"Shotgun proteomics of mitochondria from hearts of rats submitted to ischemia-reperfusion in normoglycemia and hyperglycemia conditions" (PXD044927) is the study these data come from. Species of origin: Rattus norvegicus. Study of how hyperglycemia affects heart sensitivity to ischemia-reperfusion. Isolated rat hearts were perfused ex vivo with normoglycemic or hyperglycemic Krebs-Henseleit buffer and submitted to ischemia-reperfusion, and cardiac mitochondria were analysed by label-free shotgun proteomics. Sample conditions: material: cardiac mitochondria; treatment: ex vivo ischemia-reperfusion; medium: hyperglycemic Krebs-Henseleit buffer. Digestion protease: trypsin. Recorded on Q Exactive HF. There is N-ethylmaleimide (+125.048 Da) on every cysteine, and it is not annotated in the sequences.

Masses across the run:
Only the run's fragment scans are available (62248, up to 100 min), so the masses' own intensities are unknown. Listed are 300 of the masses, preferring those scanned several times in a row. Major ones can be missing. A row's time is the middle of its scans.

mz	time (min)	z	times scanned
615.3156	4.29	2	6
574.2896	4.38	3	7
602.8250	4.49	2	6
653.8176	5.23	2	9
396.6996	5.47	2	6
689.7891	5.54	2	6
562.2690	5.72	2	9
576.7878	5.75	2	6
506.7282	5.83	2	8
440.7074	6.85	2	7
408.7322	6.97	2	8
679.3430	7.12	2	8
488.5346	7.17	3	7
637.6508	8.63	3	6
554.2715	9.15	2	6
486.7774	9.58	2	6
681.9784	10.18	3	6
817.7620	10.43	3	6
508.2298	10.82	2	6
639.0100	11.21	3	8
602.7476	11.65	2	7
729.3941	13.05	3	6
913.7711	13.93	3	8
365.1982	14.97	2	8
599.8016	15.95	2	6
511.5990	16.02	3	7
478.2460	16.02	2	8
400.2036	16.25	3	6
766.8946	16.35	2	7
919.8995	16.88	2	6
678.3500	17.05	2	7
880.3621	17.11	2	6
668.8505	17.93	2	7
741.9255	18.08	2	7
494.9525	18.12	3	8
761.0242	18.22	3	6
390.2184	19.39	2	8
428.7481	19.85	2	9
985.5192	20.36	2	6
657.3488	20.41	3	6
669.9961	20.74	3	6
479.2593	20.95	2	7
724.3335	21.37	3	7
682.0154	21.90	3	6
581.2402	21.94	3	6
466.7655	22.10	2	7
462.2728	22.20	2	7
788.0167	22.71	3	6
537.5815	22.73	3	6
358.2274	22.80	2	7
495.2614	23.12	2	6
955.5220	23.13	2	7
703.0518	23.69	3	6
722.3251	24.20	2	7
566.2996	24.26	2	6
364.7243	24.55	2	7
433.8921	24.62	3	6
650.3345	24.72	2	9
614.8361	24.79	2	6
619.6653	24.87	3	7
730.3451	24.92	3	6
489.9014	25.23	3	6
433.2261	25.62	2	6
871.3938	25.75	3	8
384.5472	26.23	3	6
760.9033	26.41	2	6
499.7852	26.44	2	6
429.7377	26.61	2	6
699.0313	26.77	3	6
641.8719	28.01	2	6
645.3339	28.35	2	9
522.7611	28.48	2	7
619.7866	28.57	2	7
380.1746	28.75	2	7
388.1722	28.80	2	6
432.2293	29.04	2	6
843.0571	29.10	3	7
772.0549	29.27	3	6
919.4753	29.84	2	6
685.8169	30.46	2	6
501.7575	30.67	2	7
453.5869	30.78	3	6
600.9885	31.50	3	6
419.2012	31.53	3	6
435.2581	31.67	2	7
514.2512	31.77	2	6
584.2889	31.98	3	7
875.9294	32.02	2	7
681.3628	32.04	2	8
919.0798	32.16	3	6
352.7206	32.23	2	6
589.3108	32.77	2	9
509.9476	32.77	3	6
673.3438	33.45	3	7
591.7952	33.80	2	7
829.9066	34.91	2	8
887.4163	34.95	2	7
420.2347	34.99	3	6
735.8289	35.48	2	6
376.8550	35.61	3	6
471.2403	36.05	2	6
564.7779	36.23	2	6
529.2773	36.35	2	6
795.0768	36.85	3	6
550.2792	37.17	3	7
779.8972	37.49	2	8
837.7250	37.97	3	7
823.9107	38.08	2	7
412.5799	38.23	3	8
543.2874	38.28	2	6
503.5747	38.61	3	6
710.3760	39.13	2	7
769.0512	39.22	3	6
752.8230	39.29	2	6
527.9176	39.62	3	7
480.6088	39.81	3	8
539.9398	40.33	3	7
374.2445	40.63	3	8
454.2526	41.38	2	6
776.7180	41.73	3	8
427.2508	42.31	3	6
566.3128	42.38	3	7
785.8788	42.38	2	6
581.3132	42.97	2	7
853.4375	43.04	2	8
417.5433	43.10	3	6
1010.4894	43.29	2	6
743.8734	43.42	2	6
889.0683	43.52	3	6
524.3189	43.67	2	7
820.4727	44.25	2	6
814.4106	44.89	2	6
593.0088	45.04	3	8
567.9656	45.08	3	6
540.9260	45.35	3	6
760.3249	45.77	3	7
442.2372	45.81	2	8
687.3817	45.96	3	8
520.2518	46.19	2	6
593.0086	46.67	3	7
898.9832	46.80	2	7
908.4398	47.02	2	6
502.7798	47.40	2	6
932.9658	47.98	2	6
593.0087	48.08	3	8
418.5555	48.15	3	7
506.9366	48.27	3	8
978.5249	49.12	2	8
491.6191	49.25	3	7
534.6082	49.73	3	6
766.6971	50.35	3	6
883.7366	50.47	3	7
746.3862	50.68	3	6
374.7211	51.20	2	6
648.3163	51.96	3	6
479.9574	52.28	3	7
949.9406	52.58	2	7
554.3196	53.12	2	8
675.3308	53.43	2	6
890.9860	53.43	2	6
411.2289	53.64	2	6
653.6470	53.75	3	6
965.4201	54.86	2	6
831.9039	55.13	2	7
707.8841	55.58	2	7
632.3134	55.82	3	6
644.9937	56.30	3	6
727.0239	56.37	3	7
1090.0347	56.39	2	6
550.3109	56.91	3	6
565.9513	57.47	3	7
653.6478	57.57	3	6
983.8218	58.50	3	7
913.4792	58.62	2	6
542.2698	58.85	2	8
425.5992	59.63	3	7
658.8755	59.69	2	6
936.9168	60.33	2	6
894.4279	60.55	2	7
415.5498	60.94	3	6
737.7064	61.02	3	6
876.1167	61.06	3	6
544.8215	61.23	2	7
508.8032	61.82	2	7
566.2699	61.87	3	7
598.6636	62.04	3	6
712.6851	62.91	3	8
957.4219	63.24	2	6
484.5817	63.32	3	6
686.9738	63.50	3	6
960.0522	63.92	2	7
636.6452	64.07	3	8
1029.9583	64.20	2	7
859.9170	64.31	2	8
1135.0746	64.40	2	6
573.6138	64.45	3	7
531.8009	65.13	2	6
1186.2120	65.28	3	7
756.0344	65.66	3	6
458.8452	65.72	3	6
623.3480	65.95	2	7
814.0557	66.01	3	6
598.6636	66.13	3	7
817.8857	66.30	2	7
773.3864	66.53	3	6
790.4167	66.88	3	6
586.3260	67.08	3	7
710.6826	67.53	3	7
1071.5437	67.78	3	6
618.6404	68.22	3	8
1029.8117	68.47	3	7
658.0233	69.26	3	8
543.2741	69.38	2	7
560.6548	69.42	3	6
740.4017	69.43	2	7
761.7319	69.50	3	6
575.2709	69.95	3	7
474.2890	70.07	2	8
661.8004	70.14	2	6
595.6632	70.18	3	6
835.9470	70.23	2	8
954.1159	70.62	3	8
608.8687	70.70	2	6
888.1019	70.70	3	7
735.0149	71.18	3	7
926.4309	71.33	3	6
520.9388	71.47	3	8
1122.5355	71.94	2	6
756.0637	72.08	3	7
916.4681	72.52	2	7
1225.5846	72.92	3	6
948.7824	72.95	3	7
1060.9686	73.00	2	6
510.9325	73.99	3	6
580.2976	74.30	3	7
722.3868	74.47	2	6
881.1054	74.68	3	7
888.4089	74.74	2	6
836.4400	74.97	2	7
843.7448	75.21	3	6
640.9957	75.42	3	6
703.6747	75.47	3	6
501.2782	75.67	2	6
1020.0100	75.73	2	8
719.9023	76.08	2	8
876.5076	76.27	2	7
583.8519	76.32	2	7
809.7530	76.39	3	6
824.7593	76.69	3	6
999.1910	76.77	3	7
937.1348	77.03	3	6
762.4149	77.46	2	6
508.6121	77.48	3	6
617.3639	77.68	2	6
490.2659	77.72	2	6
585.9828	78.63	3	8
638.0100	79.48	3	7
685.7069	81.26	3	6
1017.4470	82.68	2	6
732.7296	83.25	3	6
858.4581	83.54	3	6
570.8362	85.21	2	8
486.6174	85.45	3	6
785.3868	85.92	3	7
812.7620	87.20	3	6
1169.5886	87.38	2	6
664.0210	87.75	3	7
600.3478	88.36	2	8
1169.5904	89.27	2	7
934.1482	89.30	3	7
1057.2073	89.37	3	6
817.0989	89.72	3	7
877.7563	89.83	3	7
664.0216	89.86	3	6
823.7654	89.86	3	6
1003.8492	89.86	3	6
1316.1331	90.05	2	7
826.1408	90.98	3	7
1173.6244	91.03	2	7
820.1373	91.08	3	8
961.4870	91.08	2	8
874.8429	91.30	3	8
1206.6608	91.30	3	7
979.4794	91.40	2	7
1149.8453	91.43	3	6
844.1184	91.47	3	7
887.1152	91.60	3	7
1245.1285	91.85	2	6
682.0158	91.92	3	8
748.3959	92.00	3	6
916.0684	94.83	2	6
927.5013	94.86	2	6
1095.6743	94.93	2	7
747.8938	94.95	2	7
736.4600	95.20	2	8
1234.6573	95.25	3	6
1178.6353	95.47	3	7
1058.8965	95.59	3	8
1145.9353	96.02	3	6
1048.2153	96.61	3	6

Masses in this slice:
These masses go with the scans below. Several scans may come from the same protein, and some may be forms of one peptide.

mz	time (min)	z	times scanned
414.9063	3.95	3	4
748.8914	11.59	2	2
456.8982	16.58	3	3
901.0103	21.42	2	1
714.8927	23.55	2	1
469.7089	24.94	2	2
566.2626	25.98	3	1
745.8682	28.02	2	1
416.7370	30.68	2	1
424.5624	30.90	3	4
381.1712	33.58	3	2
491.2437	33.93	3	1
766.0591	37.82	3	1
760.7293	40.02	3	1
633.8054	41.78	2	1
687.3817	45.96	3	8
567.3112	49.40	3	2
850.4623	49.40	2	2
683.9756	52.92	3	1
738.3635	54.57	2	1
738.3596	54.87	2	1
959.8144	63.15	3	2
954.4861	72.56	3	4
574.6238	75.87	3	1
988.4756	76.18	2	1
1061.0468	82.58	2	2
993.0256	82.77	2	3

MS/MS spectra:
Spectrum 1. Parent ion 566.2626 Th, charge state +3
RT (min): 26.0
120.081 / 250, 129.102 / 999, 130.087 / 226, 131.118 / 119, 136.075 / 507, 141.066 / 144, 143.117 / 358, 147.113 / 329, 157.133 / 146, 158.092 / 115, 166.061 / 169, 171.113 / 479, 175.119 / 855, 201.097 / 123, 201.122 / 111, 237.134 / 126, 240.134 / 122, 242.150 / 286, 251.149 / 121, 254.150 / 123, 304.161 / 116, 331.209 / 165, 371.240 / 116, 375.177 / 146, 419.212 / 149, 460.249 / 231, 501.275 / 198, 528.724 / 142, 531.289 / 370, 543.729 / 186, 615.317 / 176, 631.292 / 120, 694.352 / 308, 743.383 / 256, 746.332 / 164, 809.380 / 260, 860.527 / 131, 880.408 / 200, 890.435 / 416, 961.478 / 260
Matches:
1. NKTSEDAAADYAEGVR, almost certain
Ions assigned:
175.119,y1
331.209,y3
460.249,y4
531.289,y5
694.352,y6
809.380,y7
880.408,y8
746.332,b7
158.092,y1-NH3
136.075,imm. Y

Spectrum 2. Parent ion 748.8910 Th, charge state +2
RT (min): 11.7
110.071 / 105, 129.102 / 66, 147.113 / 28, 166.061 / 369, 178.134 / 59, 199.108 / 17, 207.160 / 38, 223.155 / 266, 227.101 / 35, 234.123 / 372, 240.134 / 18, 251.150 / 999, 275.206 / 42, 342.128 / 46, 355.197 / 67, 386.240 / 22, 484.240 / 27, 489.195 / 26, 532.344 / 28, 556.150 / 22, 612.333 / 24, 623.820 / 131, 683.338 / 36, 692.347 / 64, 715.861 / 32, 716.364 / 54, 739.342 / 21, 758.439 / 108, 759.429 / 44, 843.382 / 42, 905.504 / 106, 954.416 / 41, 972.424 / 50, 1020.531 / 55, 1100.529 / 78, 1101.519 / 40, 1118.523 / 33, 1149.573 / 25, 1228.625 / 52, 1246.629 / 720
Matches:
1. LHPEDFPEKEKK, almost certain
Ions assigned:
147.113,y1
275.206,y2
532.344,y4
758.439,y6
905.504,y7
1020.531,y8
1149.573,y9
1246.629,y10
623.820,y10(2+)
692.347,y11(2+)
251.150,b2
739.342,b6
129.102,y1-H2O
386.240,y3-H2O
1228.625,y10-H2O
683.338,y11-H2O(2+)
223.155,a2
199.108,int(PE-CO)
227.101,int(PE)
342.128,int(PED)
355.197,int(PEK)
484.240,int(PEKE)
489.195,int(PEDF)
612.333,int(PEKEK)
110.071,imm. H

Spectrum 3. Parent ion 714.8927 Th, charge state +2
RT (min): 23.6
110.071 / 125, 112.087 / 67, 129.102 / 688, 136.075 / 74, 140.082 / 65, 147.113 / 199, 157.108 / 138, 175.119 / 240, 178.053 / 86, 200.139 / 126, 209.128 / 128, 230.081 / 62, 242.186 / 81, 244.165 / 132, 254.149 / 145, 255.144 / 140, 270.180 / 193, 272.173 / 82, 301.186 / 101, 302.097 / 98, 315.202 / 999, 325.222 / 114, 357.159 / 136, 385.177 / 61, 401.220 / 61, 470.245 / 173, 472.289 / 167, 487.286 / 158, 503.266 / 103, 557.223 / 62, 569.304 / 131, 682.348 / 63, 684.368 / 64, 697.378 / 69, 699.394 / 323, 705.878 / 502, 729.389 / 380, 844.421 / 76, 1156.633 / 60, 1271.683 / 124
Matches:
1. RWLKDQELSPR picked at isotope +1, almost certain
Ions assigned:
175.119,y1
272.173,y2
472.289,y4
729.389,y6
844.421,y7
1271.683,y10
699.394,b5
1156.633,b9
157.108,y1-H2O
255.144,y2-NH3
470.245,b7-NH3(2+)
705.878,parent-NH3(2+)
112.087,imm. R-NH3

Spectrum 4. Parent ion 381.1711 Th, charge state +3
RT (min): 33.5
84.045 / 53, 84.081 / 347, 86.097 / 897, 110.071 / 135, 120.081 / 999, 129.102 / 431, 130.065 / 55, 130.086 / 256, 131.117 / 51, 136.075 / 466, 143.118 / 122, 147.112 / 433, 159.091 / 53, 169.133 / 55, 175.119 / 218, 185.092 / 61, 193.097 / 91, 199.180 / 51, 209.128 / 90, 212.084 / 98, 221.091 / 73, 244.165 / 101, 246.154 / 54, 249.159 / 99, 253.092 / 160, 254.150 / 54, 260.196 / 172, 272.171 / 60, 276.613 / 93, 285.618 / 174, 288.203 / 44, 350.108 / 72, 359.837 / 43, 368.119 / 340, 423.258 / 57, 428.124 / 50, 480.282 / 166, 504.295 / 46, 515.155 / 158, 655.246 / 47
Matches:
1. DHDM(ox)FGYIK, almost certain
Ions assigned:
147.112,y1
260.196,y2
423.258,y3
480.282,y4
253.092,b2
368.119,b3
515.155,b4
129.102,y1-H2O
130.086,y1-NH3
350.108,b3-H2O
655.246,b6-CH4SO
359.837,parent-CH4SO(3+)
193.097,int(GY-CO)
221.091,int(GY)
84.081,imm. K-NH3
86.097,imm. L/I
110.071,imm. H
120.081,imm. F
136.075,imm. Y

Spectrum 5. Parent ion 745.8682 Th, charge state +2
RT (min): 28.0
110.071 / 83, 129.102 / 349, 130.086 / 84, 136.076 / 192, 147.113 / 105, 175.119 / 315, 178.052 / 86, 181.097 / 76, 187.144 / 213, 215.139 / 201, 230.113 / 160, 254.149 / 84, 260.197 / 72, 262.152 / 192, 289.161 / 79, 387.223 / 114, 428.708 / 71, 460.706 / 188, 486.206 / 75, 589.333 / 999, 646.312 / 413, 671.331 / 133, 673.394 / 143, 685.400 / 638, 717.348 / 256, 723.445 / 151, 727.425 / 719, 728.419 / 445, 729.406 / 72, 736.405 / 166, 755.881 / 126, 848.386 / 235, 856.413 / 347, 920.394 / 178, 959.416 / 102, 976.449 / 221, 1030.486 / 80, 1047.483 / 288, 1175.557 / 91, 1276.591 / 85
Matches:
1. TLTQAQMAPATDSR, almost certain
Ions assigned:
175.119,y1
262.152,y2
646.312,y6
717.348,y7
848.386,y8
976.449,y9
1047.483,y10
1175.557,y11
1276.591,y12
215.139,b2
959.416,y9-NH3
187.144,a2

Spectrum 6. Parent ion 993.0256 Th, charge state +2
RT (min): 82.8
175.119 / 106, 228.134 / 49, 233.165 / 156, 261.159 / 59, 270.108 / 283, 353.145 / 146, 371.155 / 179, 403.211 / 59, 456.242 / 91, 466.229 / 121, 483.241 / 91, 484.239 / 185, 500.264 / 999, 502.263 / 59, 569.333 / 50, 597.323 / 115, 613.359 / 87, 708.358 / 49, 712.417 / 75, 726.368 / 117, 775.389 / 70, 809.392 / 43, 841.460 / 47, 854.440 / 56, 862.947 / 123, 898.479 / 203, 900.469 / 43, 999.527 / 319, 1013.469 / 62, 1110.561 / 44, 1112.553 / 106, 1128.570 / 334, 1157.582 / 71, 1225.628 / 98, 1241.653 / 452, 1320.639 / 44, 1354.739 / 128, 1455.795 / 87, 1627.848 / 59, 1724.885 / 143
Matches:
1. IFPGDTILETGEVIPPMR, almost certain
Ions assigned:
175.119,y1
403.211,y3
500.264,y4
712.417,y6
841.460,y7
898.479,y8
999.527,y9
1128.570,y10
1241.653,y11
1354.739,y12
1455.795,y13
1724.885,y16
862.947,y16(2+)
261.159,b2
483.241,y4-NH3
1110.561,y10-H2O
854.440,y16-NH3(2+)
233.165,a2
270.108,int(PGD)
371.155,int(PGDT)
484.239,int(PGDTI)
597.323,int(PGDTIL)

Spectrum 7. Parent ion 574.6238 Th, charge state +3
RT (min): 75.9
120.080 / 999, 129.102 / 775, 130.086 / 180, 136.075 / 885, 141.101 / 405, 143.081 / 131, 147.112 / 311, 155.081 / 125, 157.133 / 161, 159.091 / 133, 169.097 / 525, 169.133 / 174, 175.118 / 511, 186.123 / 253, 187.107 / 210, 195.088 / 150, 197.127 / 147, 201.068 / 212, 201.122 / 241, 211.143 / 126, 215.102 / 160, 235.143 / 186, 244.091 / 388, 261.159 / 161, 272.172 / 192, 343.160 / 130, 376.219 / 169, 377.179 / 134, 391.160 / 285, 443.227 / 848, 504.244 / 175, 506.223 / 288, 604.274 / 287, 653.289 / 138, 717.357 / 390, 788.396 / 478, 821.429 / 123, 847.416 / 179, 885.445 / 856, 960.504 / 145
Matches:
1. YVNEFLAPALCTQK, almost certain
Ions assigned:
147.112,y1
376.219,y3
604.274,y4
717.357,y5
788.396,y6
885.445,y7
443.227,y7(2+)
377.179,b3
506.223,b4
653.289,b5
129.102,y1-H2O
130.086,y1-NH3
235.143,a2
141.101,int(AP-CO)
169.097,int(AP)
244.091,int(NE)
261.159,int(FL)
343.160,int(VNE)
391.160,int(NEF)
504.244,int(NEFL)
120.080,imm. F
136.075,imm. Y

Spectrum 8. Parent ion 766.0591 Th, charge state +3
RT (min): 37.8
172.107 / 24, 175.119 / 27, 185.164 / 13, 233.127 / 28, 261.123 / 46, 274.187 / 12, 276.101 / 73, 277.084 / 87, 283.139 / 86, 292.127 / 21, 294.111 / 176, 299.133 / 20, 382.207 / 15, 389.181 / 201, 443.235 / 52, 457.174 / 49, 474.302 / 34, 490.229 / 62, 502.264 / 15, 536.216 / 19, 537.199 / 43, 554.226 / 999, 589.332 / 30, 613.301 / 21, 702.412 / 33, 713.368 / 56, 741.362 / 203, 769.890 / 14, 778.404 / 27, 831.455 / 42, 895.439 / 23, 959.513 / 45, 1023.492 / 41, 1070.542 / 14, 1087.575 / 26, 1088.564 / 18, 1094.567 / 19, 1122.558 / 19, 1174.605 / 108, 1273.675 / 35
Matches:
1. RGAGTP(ox)GQPGQVSQQELDTVVR, more likely than not
Ions assigned:
175.119,y1
274.187,y2
474.302,y4
589.332,y5
702.412,y6
831.455,y7
959.513,y8
1087.575,y9
1174.605,y10
1273.675,y11
778.404,y14(2+)
1070.542,y21(2+)
443.235,b5
613.301,b7
741.362,b8
895.439,b10
1023.492,b11
1122.558,b12
769.890,y14-NH3(2+)
713.368,a8
1094.567,a12
283.139,int(GQP)
299.133,int(P(ox)GQ)
382.207,int(PGQV)

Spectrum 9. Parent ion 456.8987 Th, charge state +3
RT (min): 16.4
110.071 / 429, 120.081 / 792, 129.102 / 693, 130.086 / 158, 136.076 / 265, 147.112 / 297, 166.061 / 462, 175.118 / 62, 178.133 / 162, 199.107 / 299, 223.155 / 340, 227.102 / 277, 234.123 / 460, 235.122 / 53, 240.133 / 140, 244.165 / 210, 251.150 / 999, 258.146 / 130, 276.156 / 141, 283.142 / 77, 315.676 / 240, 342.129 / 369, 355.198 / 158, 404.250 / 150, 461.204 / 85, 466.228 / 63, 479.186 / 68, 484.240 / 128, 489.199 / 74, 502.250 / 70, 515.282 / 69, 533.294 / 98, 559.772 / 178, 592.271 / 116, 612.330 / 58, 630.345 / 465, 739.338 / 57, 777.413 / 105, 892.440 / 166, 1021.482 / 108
Relative to scan 2, this peptide measures about 128.09 Da lighter. The peaks in common include scan 2's b2, b6 and y1. Shifted by that mass: that scan's y4 to 404.250 (y3 here), y6 to 630.345 (y5 here), y7 to 777.413 (y6 here), y8 to 892.440 (y7 here), y9 to 1021.482 (y8 here).
Matches:
1. LHPEDFPEKEK, almost certain
Ions assigned:
147.112,y1
276.156,y2
404.250,y3
533.294,y4
630.345,y5
315.676,y5(2+)
777.413,y6
892.440,y7
1021.482,y8
559.772,y9(2+)
251.150,b2
592.271,b5
739.338,b6
129.102,y1-H2O
130.086,y1-NH3
258.146,y2-H2O
515.282,y4-H2O
612.330,y5-H2O
223.155,a2
199.107,int(PE-CO)
227.102,int(PE)
342.129,int(PED)
355.198,int(PEK)
479.186,int(HPED)
484.240,int(PEKE)
489.199,int(PEDF)
110.071,imm. H
120.081,imm. F

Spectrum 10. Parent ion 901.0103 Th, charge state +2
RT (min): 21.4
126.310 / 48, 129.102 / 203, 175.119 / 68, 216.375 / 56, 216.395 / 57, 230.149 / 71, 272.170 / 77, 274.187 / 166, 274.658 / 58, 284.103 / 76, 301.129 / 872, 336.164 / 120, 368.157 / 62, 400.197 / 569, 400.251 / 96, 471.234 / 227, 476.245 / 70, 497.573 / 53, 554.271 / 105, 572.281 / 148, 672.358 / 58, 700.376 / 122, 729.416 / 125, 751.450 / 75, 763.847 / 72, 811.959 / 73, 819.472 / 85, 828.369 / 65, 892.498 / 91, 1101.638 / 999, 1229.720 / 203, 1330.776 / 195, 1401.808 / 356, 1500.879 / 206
Matches:
1. YHVATKPYAIVGTKPR, almost certain
Ions assigned:
175.119,y1
272.170,y2
1101.638,y10
1229.720,y11
1330.776,y12
1401.808,y13
1500.879,y14
819.472,y15(2+)
301.129,b2
400.197,b3
471.234,b4
572.281,b5
700.376,b6
554.271,b5-H2O
892.498,parent-NH3(2+)
230.149,int(TK)
400.251,int(VATK)

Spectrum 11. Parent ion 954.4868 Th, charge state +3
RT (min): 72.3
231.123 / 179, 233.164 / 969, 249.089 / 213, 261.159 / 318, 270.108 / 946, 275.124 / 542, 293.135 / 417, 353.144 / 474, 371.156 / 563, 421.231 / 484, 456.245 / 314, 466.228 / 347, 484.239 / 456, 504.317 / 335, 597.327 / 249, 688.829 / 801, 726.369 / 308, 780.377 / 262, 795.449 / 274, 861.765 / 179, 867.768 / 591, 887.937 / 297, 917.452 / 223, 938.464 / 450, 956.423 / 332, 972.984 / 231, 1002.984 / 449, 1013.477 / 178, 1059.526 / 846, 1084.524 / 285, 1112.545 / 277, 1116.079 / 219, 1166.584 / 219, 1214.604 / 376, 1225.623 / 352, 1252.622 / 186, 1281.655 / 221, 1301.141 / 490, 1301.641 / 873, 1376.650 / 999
Against scan 6, the neutral mass is about 876.40 Da heavier. Recurring here: scan 6's b2. Shifted by that mass, divided by the ion's charge: scan 6's y4 to 1376.650 (y11 here), y16(2+) to 1301.141 (y23(2+) here).
Matches:
1. IFPGDTILETGEVIPPMRDFPDKHH, highly likely
Ions assigned:
293.135,y2
421.231,y3
780.377,y6
1376.650,y11
688.829,y11(2+)
887.937,y15(2+)
938.464,y16(2+)
1002.984,y17(2+)
1059.526,y18(2+)
1166.584,y20(2+)
1252.622,y22(2+)
1301.141,y23(2+)
867.768,y23(3+)
261.159,b2
275.124,y2-H2O
233.164,a2
270.108,int(PGD)
371.156,int(PGDT)
484.239,int(PGDTI)
597.327,int(PGDTIL)
1301.641,y23(2+) isotope

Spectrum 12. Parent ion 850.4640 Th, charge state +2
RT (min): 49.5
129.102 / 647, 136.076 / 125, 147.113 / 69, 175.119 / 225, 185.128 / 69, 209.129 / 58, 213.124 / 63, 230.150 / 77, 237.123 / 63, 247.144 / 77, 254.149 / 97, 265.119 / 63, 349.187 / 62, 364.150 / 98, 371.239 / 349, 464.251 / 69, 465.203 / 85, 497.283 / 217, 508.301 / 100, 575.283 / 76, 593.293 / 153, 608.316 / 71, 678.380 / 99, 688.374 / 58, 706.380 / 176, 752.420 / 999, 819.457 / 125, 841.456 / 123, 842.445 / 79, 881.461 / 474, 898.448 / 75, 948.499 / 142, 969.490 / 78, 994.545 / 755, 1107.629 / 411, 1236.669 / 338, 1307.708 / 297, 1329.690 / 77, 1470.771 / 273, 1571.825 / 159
Matches:
1. KTYAEILEPFHPVR, almost certain
Ions assigned:
175.119,y1
371.239,y3
508.301,y4
752.420,y6
881.461,y7
994.545,y8
1107.629,y9
1236.669,y10
1307.708,y11
1470.771,y12
1571.825,y13
230.150,b2
464.251,b4
593.293,b5
706.380,b6
819.457,b7
948.499,b8
1329.690,b11
213.124,b2-NH3
575.283,b5-H2O
688.374,b6-H2O
678.380,a6
841.456,parent-H2O(2+)
237.123,int(TY-CO)
265.119,int(TY)
364.150,int(YAE)
136.076,imm. Y

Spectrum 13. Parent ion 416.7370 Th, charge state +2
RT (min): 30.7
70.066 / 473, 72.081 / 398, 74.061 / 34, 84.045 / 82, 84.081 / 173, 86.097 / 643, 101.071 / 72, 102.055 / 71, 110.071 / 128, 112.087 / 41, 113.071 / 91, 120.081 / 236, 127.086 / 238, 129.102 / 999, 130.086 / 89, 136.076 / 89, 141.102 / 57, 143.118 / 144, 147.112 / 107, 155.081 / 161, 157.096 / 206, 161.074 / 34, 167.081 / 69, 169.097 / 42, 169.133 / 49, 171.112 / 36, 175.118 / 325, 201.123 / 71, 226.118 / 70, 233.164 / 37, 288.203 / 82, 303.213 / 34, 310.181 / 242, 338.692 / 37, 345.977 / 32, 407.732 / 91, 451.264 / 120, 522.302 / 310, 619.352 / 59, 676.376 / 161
Matches:
1. GVGPAYLR, almost certain
Ions assigned:
175.118,y1
288.203,y2
451.264,y3
522.302,y4
619.352,y5
310.181,y5(2+)
676.376,y6
338.692,y6(2+)
157.096,b2
129.102,a2
407.732,parent-H2O(2+)
127.086,int(GP-CO)
141.102,int(PA-CO)
155.081,int(GP)
169.097,int(PA)
226.118,int(GPA)
70.066,imm. P
72.081,imm. V
86.097,imm. L/I
112.087,imm. R-NH3
136.076,imm. Y

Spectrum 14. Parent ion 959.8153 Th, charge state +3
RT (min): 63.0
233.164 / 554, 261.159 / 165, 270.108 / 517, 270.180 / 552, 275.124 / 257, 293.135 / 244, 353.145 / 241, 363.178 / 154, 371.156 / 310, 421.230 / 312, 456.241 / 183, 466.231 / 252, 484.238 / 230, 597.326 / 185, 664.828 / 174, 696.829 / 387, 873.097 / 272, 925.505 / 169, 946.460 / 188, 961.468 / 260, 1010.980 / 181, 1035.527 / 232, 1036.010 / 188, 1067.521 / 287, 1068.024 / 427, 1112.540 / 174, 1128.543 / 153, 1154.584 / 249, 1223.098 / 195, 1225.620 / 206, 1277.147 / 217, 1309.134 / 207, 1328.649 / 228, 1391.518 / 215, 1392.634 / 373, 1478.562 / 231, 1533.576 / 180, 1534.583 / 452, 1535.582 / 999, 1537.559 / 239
Relative to scan 11, the neutral mass is about 15.99 Da heavier. Recurring here: that scan's b2, y2 and y3. Shifted by that mass, divided by the ion's charge: scan 11's y11 to 1392.634, y11(2+) to 696.829, y16(2+) to 946.460, y17(2+) to 1010.980, y18(2+) to 1067.521.
Matches:
1. IFPGDTILETGEVIPPM(ox)RDFPDKHH, highly likely
Ions assigned:
293.135,y2
421.230,y3
1392.634,y11
696.829,y11(2+)
946.460,y16(2+)
1010.980,y17(2+)
1067.521,y18(2+)
1309.134,y23(2+)
873.097,y23(3+)
261.159,b2
275.124,y2-H2O
1328.649,y11-CH4SO
664.828,y11-CH4SO(2+)
1035.527,y18-CH4SO(2+)
1223.098,y21-H2O(2+)
233.164,a2
270.108,int(PGD)
371.156,int(PGDT)
484.238,int(PGDTI)
597.326,int(PGDTIL)
1068.024,y18(2+) isotope

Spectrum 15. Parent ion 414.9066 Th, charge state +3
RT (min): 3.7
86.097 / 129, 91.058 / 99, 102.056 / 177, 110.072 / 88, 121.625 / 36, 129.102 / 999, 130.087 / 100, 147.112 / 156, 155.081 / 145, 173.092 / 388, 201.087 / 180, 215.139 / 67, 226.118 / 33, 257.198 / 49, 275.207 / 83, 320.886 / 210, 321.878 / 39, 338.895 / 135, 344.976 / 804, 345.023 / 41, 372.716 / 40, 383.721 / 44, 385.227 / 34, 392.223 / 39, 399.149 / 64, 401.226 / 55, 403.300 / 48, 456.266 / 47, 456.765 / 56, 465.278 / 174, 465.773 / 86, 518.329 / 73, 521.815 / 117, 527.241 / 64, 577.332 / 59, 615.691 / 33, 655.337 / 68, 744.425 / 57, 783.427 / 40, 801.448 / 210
Matches: none found

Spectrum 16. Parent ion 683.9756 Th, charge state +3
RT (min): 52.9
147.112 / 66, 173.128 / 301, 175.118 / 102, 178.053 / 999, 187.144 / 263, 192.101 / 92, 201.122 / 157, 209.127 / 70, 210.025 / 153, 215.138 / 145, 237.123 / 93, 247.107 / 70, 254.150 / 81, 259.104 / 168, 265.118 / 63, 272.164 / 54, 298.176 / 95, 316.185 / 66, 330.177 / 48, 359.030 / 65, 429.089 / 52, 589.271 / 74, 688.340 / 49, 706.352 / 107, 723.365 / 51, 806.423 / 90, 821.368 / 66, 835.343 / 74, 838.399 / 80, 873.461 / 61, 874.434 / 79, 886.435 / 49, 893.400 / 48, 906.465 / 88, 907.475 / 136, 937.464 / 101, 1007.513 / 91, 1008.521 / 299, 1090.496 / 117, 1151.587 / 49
Matches:
1. YTVQDESHSEWVSCVR, highly likely
Ions assigned:
175.118,y1
589.271,y4
688.340,y5
874.434,y6
1090.496,y8
893.400,y14(2+)
265.118,b2
835.343,y13-NH3(2+)
247.107,b2-H2O
237.123,a2
Likely co-fragmented peptide: TLTIVDTGIGM(ox)TK (2+), giving y1 147.112, b2 215.138, b3 316.185, y7 723.365, y8 838.399, y9 937.464, y11 1151.587

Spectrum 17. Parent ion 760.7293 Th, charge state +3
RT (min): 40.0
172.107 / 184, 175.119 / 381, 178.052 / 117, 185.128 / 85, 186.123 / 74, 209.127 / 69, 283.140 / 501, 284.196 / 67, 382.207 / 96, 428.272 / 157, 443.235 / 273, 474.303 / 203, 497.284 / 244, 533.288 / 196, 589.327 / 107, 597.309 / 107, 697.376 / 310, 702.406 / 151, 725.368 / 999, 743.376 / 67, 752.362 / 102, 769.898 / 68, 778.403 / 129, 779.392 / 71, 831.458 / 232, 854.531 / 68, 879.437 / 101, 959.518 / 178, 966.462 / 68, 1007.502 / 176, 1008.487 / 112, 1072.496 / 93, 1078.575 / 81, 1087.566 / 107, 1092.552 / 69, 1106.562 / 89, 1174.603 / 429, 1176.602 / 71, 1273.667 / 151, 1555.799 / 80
Matches:
1. RGAGTPGQPGQVSQQELDTVVR, almost certain
Ions assigned:
175.119,y1
474.303,y4
589.327,y5
702.406,y6
831.458,y7
959.518,y8
1087.566,y9
1174.603,y10
1273.667,y11
1555.799,y14
778.403,y14(2+)
443.235,b5
597.309,b7
725.368,b8
879.437,b10
1007.502,b11
1106.562,b12
769.898,y14-NH3(2+)
697.376,a8
1078.575,a12
283.140,int(PGQ)
382.207,int(PGQV)

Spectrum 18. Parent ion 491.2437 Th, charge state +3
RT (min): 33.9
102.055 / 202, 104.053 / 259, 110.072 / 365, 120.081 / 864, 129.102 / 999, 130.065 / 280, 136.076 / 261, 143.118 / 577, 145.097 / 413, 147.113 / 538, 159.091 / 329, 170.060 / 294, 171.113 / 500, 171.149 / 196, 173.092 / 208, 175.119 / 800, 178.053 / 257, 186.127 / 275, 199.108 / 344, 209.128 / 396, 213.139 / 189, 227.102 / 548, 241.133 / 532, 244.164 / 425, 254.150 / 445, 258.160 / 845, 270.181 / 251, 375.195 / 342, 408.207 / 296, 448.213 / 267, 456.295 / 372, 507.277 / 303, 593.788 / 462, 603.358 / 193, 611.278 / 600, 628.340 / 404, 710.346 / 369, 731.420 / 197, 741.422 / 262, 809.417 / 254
Matches:
1. WVPEITHHCPK, highly likely
Ions assigned:
147.113,y1
244.164,y2
593.788,y9(2+)
129.102,y1-H2O
258.160,a2
102.055,imm. E
110.072,imm. H
159.091,imm. W
Likely co-fragmented peptide: GIVVYTGDR (2+), giving b2 171.113, y1 175.119, b3 270.181, y4 448.213, y5 611.278, y6 710.346, y7 809.417

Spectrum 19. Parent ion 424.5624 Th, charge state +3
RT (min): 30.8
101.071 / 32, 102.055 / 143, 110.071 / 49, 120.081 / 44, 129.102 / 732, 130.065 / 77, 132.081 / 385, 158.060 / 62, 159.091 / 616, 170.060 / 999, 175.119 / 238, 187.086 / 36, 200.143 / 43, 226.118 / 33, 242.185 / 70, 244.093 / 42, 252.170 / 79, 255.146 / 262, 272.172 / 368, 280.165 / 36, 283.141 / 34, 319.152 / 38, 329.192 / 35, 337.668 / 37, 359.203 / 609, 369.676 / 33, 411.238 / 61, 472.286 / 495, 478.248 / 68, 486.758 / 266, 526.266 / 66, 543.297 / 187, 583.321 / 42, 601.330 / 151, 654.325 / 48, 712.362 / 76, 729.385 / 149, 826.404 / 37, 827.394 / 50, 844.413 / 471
Matches:
1. WLKDQELSPR, almost certain
Ions assigned:
175.119,y1
272.172,y2
359.203,y3
472.286,y4
601.330,y5
729.385,y6
844.413,y7
486.758,y8(2+)
255.146,y2-NH3
583.321,y5-H2O
712.362,y6-NH3
826.404,y7-H2O
827.394,y7-NH3
478.248,y8-NH3(2+)
411.238,b3-NH3
526.266,b4-NH3
654.325,b5-NH3
242.185,int(LK)
244.093,int(DQ)
101.071,imm. Q
102.055,imm. E
159.091,imm. W

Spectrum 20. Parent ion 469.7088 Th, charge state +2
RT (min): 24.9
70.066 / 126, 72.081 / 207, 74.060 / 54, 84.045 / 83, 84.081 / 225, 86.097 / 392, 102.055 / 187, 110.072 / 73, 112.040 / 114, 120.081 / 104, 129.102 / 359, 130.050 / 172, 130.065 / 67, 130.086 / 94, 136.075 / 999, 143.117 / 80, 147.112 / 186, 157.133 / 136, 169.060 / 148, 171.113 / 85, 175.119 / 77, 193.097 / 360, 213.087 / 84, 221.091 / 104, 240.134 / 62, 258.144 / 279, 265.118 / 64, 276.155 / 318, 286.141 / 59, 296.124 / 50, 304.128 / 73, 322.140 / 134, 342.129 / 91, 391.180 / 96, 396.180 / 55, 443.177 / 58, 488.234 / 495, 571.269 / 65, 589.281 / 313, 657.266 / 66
Matches:
1. (ac)-SGYTPDEK, almost certain
Ions assigned:
147.112,y1
276.155,y2
391.180,y3
488.234,y4
589.281,y5
130.050,b1
129.102,y1-H2O
130.086,y1-NH3
258.144,y2-H2O
571.269,y5-H2O
286.141,y5-H2O(2+)
396.180,y7-H2O(2+)
169.060,b2-H2O
102.055,a1
322.140,a3
193.097,int(GY-CO)
213.087,int(PD)
221.091,int(GY)
265.118,int(YT)
342.129,int(PDE)
443.177,int(TPDE)
70.066,imm. P
74.060,imm. T
84.045,imm. E-H2O
84.081,imm. K-NH3
136.075,imm. Y

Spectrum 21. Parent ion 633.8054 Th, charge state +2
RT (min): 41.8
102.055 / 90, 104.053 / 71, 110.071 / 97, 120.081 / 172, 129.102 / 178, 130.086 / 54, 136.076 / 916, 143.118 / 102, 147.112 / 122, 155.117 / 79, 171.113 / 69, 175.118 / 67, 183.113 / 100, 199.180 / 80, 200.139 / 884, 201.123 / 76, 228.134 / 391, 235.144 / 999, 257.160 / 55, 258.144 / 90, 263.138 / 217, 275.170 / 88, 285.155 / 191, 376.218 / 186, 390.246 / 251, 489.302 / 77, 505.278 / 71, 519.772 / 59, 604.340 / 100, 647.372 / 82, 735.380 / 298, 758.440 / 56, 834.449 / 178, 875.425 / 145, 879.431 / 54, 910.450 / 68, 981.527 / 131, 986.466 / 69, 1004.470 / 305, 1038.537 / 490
Matches:
1. YVECSALTQK, almost certain
Ions assigned:
147.112,y1
275.170,y2
376.218,y3
489.302,y4
647.372,y6
875.425,y7
1004.470,y8
263.138,b2
129.102,y1-H2O
130.086,y1-NH3
257.160,y2-H2O
258.144,y2-NH3
986.466,y8-H2O
235.144,a2
102.055,imm. E
136.076,imm. Y

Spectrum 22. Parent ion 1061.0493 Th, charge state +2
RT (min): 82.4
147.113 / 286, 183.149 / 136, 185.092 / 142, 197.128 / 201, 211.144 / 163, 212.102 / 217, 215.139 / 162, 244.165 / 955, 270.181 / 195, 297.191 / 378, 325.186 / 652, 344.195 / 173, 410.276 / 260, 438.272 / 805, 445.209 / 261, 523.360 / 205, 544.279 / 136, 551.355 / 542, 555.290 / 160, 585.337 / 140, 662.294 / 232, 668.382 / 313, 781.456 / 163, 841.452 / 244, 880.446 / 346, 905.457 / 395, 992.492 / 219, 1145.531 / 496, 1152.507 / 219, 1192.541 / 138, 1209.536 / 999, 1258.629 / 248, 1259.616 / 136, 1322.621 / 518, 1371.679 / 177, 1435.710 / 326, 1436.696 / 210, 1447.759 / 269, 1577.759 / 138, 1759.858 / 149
Matches: no reliable match

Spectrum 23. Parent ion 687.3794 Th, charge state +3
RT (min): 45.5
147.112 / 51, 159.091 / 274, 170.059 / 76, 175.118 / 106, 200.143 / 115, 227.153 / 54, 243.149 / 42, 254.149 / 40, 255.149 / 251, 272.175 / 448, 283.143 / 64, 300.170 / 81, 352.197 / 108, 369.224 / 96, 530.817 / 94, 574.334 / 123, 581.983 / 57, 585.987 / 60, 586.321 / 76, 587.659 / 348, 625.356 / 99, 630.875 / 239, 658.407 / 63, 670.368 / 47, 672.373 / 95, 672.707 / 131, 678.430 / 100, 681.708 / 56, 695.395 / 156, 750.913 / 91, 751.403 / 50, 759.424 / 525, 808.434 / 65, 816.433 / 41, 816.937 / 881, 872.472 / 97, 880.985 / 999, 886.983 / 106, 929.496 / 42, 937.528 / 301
Relative to scan 19, the neutral mass is about 788.45 Da heavier. Shared peaks include scan 19's y1 and y2. Moved by the same mass, divided by the ion's charge: that scan's y8(2+) to 880.985 (y15(2+) here).
Matches:
1. WLKDQELSPREPVLPPR, almost certain
Ions assigned:
175.118,y1
272.175,y2
369.224,y3
678.430,y6
530.817,y9(2+)
574.334,y10(2+)
630.875,y11(2+)
695.395,y12(2+)
759.424,y13(2+)
816.937,y14(2+)
880.985,y15(2+)
587.659,y15(3+)
937.528,y16(2+)
625.356,y16(3+)
300.170,b2
352.197,y3-NH3
750.913,y13-NH3(2+)
872.472,y15-NH3(2+)
681.708,parent-NH3(3+)
159.091,imm. W

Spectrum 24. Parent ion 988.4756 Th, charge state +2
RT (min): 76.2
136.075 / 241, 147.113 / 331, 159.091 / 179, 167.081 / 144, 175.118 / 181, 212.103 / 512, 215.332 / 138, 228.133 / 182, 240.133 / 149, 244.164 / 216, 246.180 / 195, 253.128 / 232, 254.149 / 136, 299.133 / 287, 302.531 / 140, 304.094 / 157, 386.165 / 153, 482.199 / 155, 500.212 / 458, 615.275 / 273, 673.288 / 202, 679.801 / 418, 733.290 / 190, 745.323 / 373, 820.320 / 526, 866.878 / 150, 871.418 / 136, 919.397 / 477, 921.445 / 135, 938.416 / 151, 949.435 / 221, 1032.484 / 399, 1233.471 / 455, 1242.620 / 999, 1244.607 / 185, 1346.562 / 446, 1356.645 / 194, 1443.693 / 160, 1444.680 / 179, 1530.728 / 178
Matches:
1. FSPNSSNPIIVSCGWDK, highly likely
Ions assigned:
147.113,y1
733.290,y5
820.320,y6
919.397,y7
1032.484,y8
1242.620,y10
1356.645,y11
1443.693,y12
1530.728,y13
871.418,y15(2+)
299.133,int(SPN)
386.165,int(SPNS)
500.212,int(PNSSN)
159.091,imm. W

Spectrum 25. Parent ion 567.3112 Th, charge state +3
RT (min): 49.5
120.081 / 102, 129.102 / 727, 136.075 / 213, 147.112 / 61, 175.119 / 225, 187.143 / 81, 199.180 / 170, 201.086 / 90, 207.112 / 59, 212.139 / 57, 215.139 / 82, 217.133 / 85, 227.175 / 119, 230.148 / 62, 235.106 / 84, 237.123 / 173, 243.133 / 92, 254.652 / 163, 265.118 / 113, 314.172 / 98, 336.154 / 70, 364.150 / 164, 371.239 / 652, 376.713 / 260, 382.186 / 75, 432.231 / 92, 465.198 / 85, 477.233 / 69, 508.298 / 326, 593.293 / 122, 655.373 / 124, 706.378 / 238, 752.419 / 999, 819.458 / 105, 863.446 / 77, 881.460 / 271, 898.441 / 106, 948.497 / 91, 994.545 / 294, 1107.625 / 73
Same neutral mass as scan 12, in a different charge state and at about the same time. Recurring here: scan 12's b8, y1, y3, y4, y6, y7, y8 and y9.
Matches:
1. KTYAEILEPFHPVR, almost certain
Ions assigned:
175.119,y1
371.239,y3
508.298,y4
254.652,y4(2+)
752.419,y6
376.713,y6(2+)
881.460,y7
994.545,y8
1107.625,y9
230.148,b2
593.293,b5
706.378,b6
819.458,b7
948.497,b8
863.446,y7-H2O
432.231,y7-H2O(2+)
212.139,b2-H2O
199.180,int(IL-CO)
201.086,int(AE)
207.112,int(YA-CO)
215.139,int(EI-CO)
227.175,int(IL)
235.106,int(YA)
237.123,int(TY-CO)
243.133,int(EI)
265.118,int(TY)
314.172,int(AEI)
336.154,int(TYA)
364.150,int(YAE)
382.186,int(PFH)
465.198,int(TYAE)
477.233,int(YAEI)
120.081,imm. F
136.075,imm. Y

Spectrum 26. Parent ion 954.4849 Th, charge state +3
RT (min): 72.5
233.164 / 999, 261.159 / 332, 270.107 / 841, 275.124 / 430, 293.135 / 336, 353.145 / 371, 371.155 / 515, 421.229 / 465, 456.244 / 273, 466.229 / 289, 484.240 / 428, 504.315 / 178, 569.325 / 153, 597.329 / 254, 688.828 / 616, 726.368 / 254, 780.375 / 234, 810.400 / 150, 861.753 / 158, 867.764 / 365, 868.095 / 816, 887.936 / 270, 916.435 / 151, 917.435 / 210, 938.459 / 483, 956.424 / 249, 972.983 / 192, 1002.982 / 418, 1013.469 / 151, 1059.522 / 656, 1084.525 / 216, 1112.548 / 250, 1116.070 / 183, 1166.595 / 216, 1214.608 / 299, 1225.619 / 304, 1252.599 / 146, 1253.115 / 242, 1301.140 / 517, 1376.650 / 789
The same precursor as scan 11 and at about the same time. The peaks in common include that scan's y11(2+), y15(2+), y16(2+), y17(2+), y18(2+), y20(2+), y23(2+) and y23(3+).
Matches:
1. IFPGDTILETGEVIPPMRDFPDKHH, almost certain
Ions assigned:
293.135,y2
421.229,y3
780.375,y6
1376.650,y11
688.828,y11(2+)
887.936,y15(2+)
938.459,y16(2+)
1002.982,y17(2+)
1059.522,y18(2+)
1116.070,y19(2+)
1166.595,y20(2+)
1301.140,y23(2+)
867.764,y23(3+)
261.159,b2
275.124,y2-H2O
233.164,a2
270.107,int(PGD)
371.155,int(PGDT)
484.240,int(PGDTI)
868.095,y23(3+) isotope

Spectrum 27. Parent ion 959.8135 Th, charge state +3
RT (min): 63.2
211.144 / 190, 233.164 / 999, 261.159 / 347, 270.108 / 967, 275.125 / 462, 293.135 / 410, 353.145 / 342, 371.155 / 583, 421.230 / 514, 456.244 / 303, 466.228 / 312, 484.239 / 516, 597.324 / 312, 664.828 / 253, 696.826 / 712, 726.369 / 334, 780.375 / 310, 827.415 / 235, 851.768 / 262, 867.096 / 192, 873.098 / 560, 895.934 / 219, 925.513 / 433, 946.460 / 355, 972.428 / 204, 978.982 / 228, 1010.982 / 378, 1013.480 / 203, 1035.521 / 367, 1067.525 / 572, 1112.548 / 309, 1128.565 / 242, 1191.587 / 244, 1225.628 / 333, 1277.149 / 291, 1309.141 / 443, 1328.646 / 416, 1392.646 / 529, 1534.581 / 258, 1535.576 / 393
The same precursor as scan 14 and at about the same time. The peaks in common include scan 14's y3, y11, y11(2+), y16(2+), y17(2+), y18(2+), y23(2+) and y23(3+).
Matches:
1. IFPGDTILETGEVIPPM(ox)RDFPDKHH, highly likely
Ions assigned:
293.135,y2
421.230,y3
780.375,y6
1392.646,y11
696.826,y11(2+)
895.934,y15(2+)
946.460,y16(2+)
1010.982,y17(2+)
1067.525,y18(2+)
1309.141,y23(2+)
873.098,y23(3+)
261.159,b2
275.125,y2-H2O
1328.646,y11-CH4SO
664.828,y11-CH4SO(2+)
978.982,y17-CH4SO(2+)
1035.521,y18-CH4SO(2+)
233.164,a2
270.108,int(PGD)
371.155,int(PGDT)
484.239,int(PGDTI)
597.324,int(PGDTIL)

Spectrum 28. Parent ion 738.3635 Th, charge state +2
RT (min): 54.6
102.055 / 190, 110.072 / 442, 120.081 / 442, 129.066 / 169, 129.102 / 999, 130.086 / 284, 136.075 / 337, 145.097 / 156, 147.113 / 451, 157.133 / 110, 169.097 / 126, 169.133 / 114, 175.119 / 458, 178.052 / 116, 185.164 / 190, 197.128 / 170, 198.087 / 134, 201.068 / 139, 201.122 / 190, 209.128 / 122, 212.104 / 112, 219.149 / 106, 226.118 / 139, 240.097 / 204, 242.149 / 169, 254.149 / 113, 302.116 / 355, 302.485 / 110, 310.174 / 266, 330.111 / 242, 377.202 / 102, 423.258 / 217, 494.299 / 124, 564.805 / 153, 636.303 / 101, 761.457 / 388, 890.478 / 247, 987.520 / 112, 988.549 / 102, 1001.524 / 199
Matches:
1. TCQQEGPLALYK, almost certain
Ions assigned:
147.113,y1
310.174,y2
423.258,y3
494.299,y4
761.457,y7
330.111,b2
129.102,y1-H2O
130.086,y1-NH3
1001.524,y9-NH3
564.805,y10-H2O(2+)
302.116,a2
102.055,imm. E
136.075,imm. Y

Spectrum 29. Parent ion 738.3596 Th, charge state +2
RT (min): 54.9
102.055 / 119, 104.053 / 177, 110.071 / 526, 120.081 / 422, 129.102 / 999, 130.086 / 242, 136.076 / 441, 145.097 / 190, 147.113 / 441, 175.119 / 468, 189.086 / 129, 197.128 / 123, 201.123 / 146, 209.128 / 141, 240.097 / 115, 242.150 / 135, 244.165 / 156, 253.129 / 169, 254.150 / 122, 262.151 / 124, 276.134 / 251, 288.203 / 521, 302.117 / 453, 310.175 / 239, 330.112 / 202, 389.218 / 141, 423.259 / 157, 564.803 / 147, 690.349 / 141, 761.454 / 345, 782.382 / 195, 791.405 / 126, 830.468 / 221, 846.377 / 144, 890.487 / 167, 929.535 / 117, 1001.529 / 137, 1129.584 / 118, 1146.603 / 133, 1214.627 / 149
The same precursor as scan 28 and at about the same time. Shared peaks include that scan's b2, y1, y2, y3 and y7.
Matches:
1. TCQQEGPLALYK, highly likely
Ions assigned:
147.113,y1
310.175,y2
423.259,y3
761.454,y7
890.487,y8
1146.603,y10
330.112,b2
129.102,y1-H2O
130.086,y1-NH3
1001.529,y9-NH3
1129.584,y10-NH3
564.803,y10-H2O(2+)
302.117,a2
102.055,imm. E
136.076,imm. Y

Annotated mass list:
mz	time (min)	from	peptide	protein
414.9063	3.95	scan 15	unknown	-
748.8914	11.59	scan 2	LHPEDFPEKEKK	Ndufc2
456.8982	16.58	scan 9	LHPEDFPEKEK	Ndufc2
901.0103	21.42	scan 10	YHVATKPYAIVGTKPR	Ndufb6
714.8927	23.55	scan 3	RWLKDQELSPR picked at isotope +1	Ndufb6
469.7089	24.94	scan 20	(ac)-SGYTPDEK	Ndufb6
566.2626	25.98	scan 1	NKTSEDAAADYAEGVR	Dhodh
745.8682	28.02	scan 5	TLTQAQMAPATDSR	Slc25a34
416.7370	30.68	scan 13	GVGPAYLR	Slc25a34
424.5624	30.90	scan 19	WLKDQELSPR	Ndufb6
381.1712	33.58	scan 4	DHDM(ox)FGYIK	Ndufc2
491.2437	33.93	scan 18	WVPEITHHCPK	Cdc42
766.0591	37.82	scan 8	RGAGTP(ox)GQPGQVSQQELDTVVR (uncertain)	Lman1, if the peptide is right
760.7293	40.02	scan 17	RGAGTPGQPGQVSQQELDTVVR	Lman1
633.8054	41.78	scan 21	YVECSALTQK	Cdc42 (or a close relative)
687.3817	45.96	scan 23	WLKDQELSPREPVLPPR	Ndufb6
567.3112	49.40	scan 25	KTYAEILEPFHPVR	Ndufc2
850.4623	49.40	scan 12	KTYAEILEPFHPVR	Ndufc2
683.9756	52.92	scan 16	YTVQDESHSEWVSCVR	Rack1
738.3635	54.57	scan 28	TCQQEGPLALYK	Slc25a34
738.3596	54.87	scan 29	TCQQEGPLALYK	Slc25a34
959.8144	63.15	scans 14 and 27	IFPGDTILETGEVIPPM(ox)RDFPDKHH	Ndufb6
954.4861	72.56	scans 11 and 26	IFPGDTILETGEVIPPMRDFPDKHH	Ndufb6
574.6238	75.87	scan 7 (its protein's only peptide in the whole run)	YVNEFLAPALCTQK	Eno1 (rests on one peptide)
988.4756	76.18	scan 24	FSPNSSNPIIVSCGWDK	Rack1
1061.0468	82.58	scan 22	unknown	-
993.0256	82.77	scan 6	IFPGDTILETGEVIPPMR	Ndufb6

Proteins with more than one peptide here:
- Scans 2, 4, 9, 12 and 25: 4 peptides of NADH dehydrogenase [ubiquinone] 1 subunit C2 (Ndufc2, A6I691). These scans cover residues 87-120 of its 120 residues.
- Scans 3, 6, 10, 11, 14, 19, 20, 23, 26 and 27: 7 peptides of NADH dehydrogenase [ubiquinone] 1 beta subcomplex subunit 6 (Ndufb6, A6IIR1). These scans cover residues 2-9, 21-38 and 88-128 of its 128 residues.
- Scans 5, 13, 28 and 29: 3 peptides of Solute carrier family 25 member 34 (Slc25a34, Q5XIF9). These scans cover residues 2-15 and 272-291 of its 318 residues.
- Scans 16 and 24: 2 peptides of Small ribosomal subunit protein RACK1 (Rack1, P63245). These scans cover residues 140-172 of its 317 residues.
- Scans 18 and 21: 2 peptides of Cell division control protein 42 homolog (Cdc42, Q8CFN2). These scans cover residues 97-107 and 154-163 of its 191 residues. 1 of the peptides could also come from a close relative.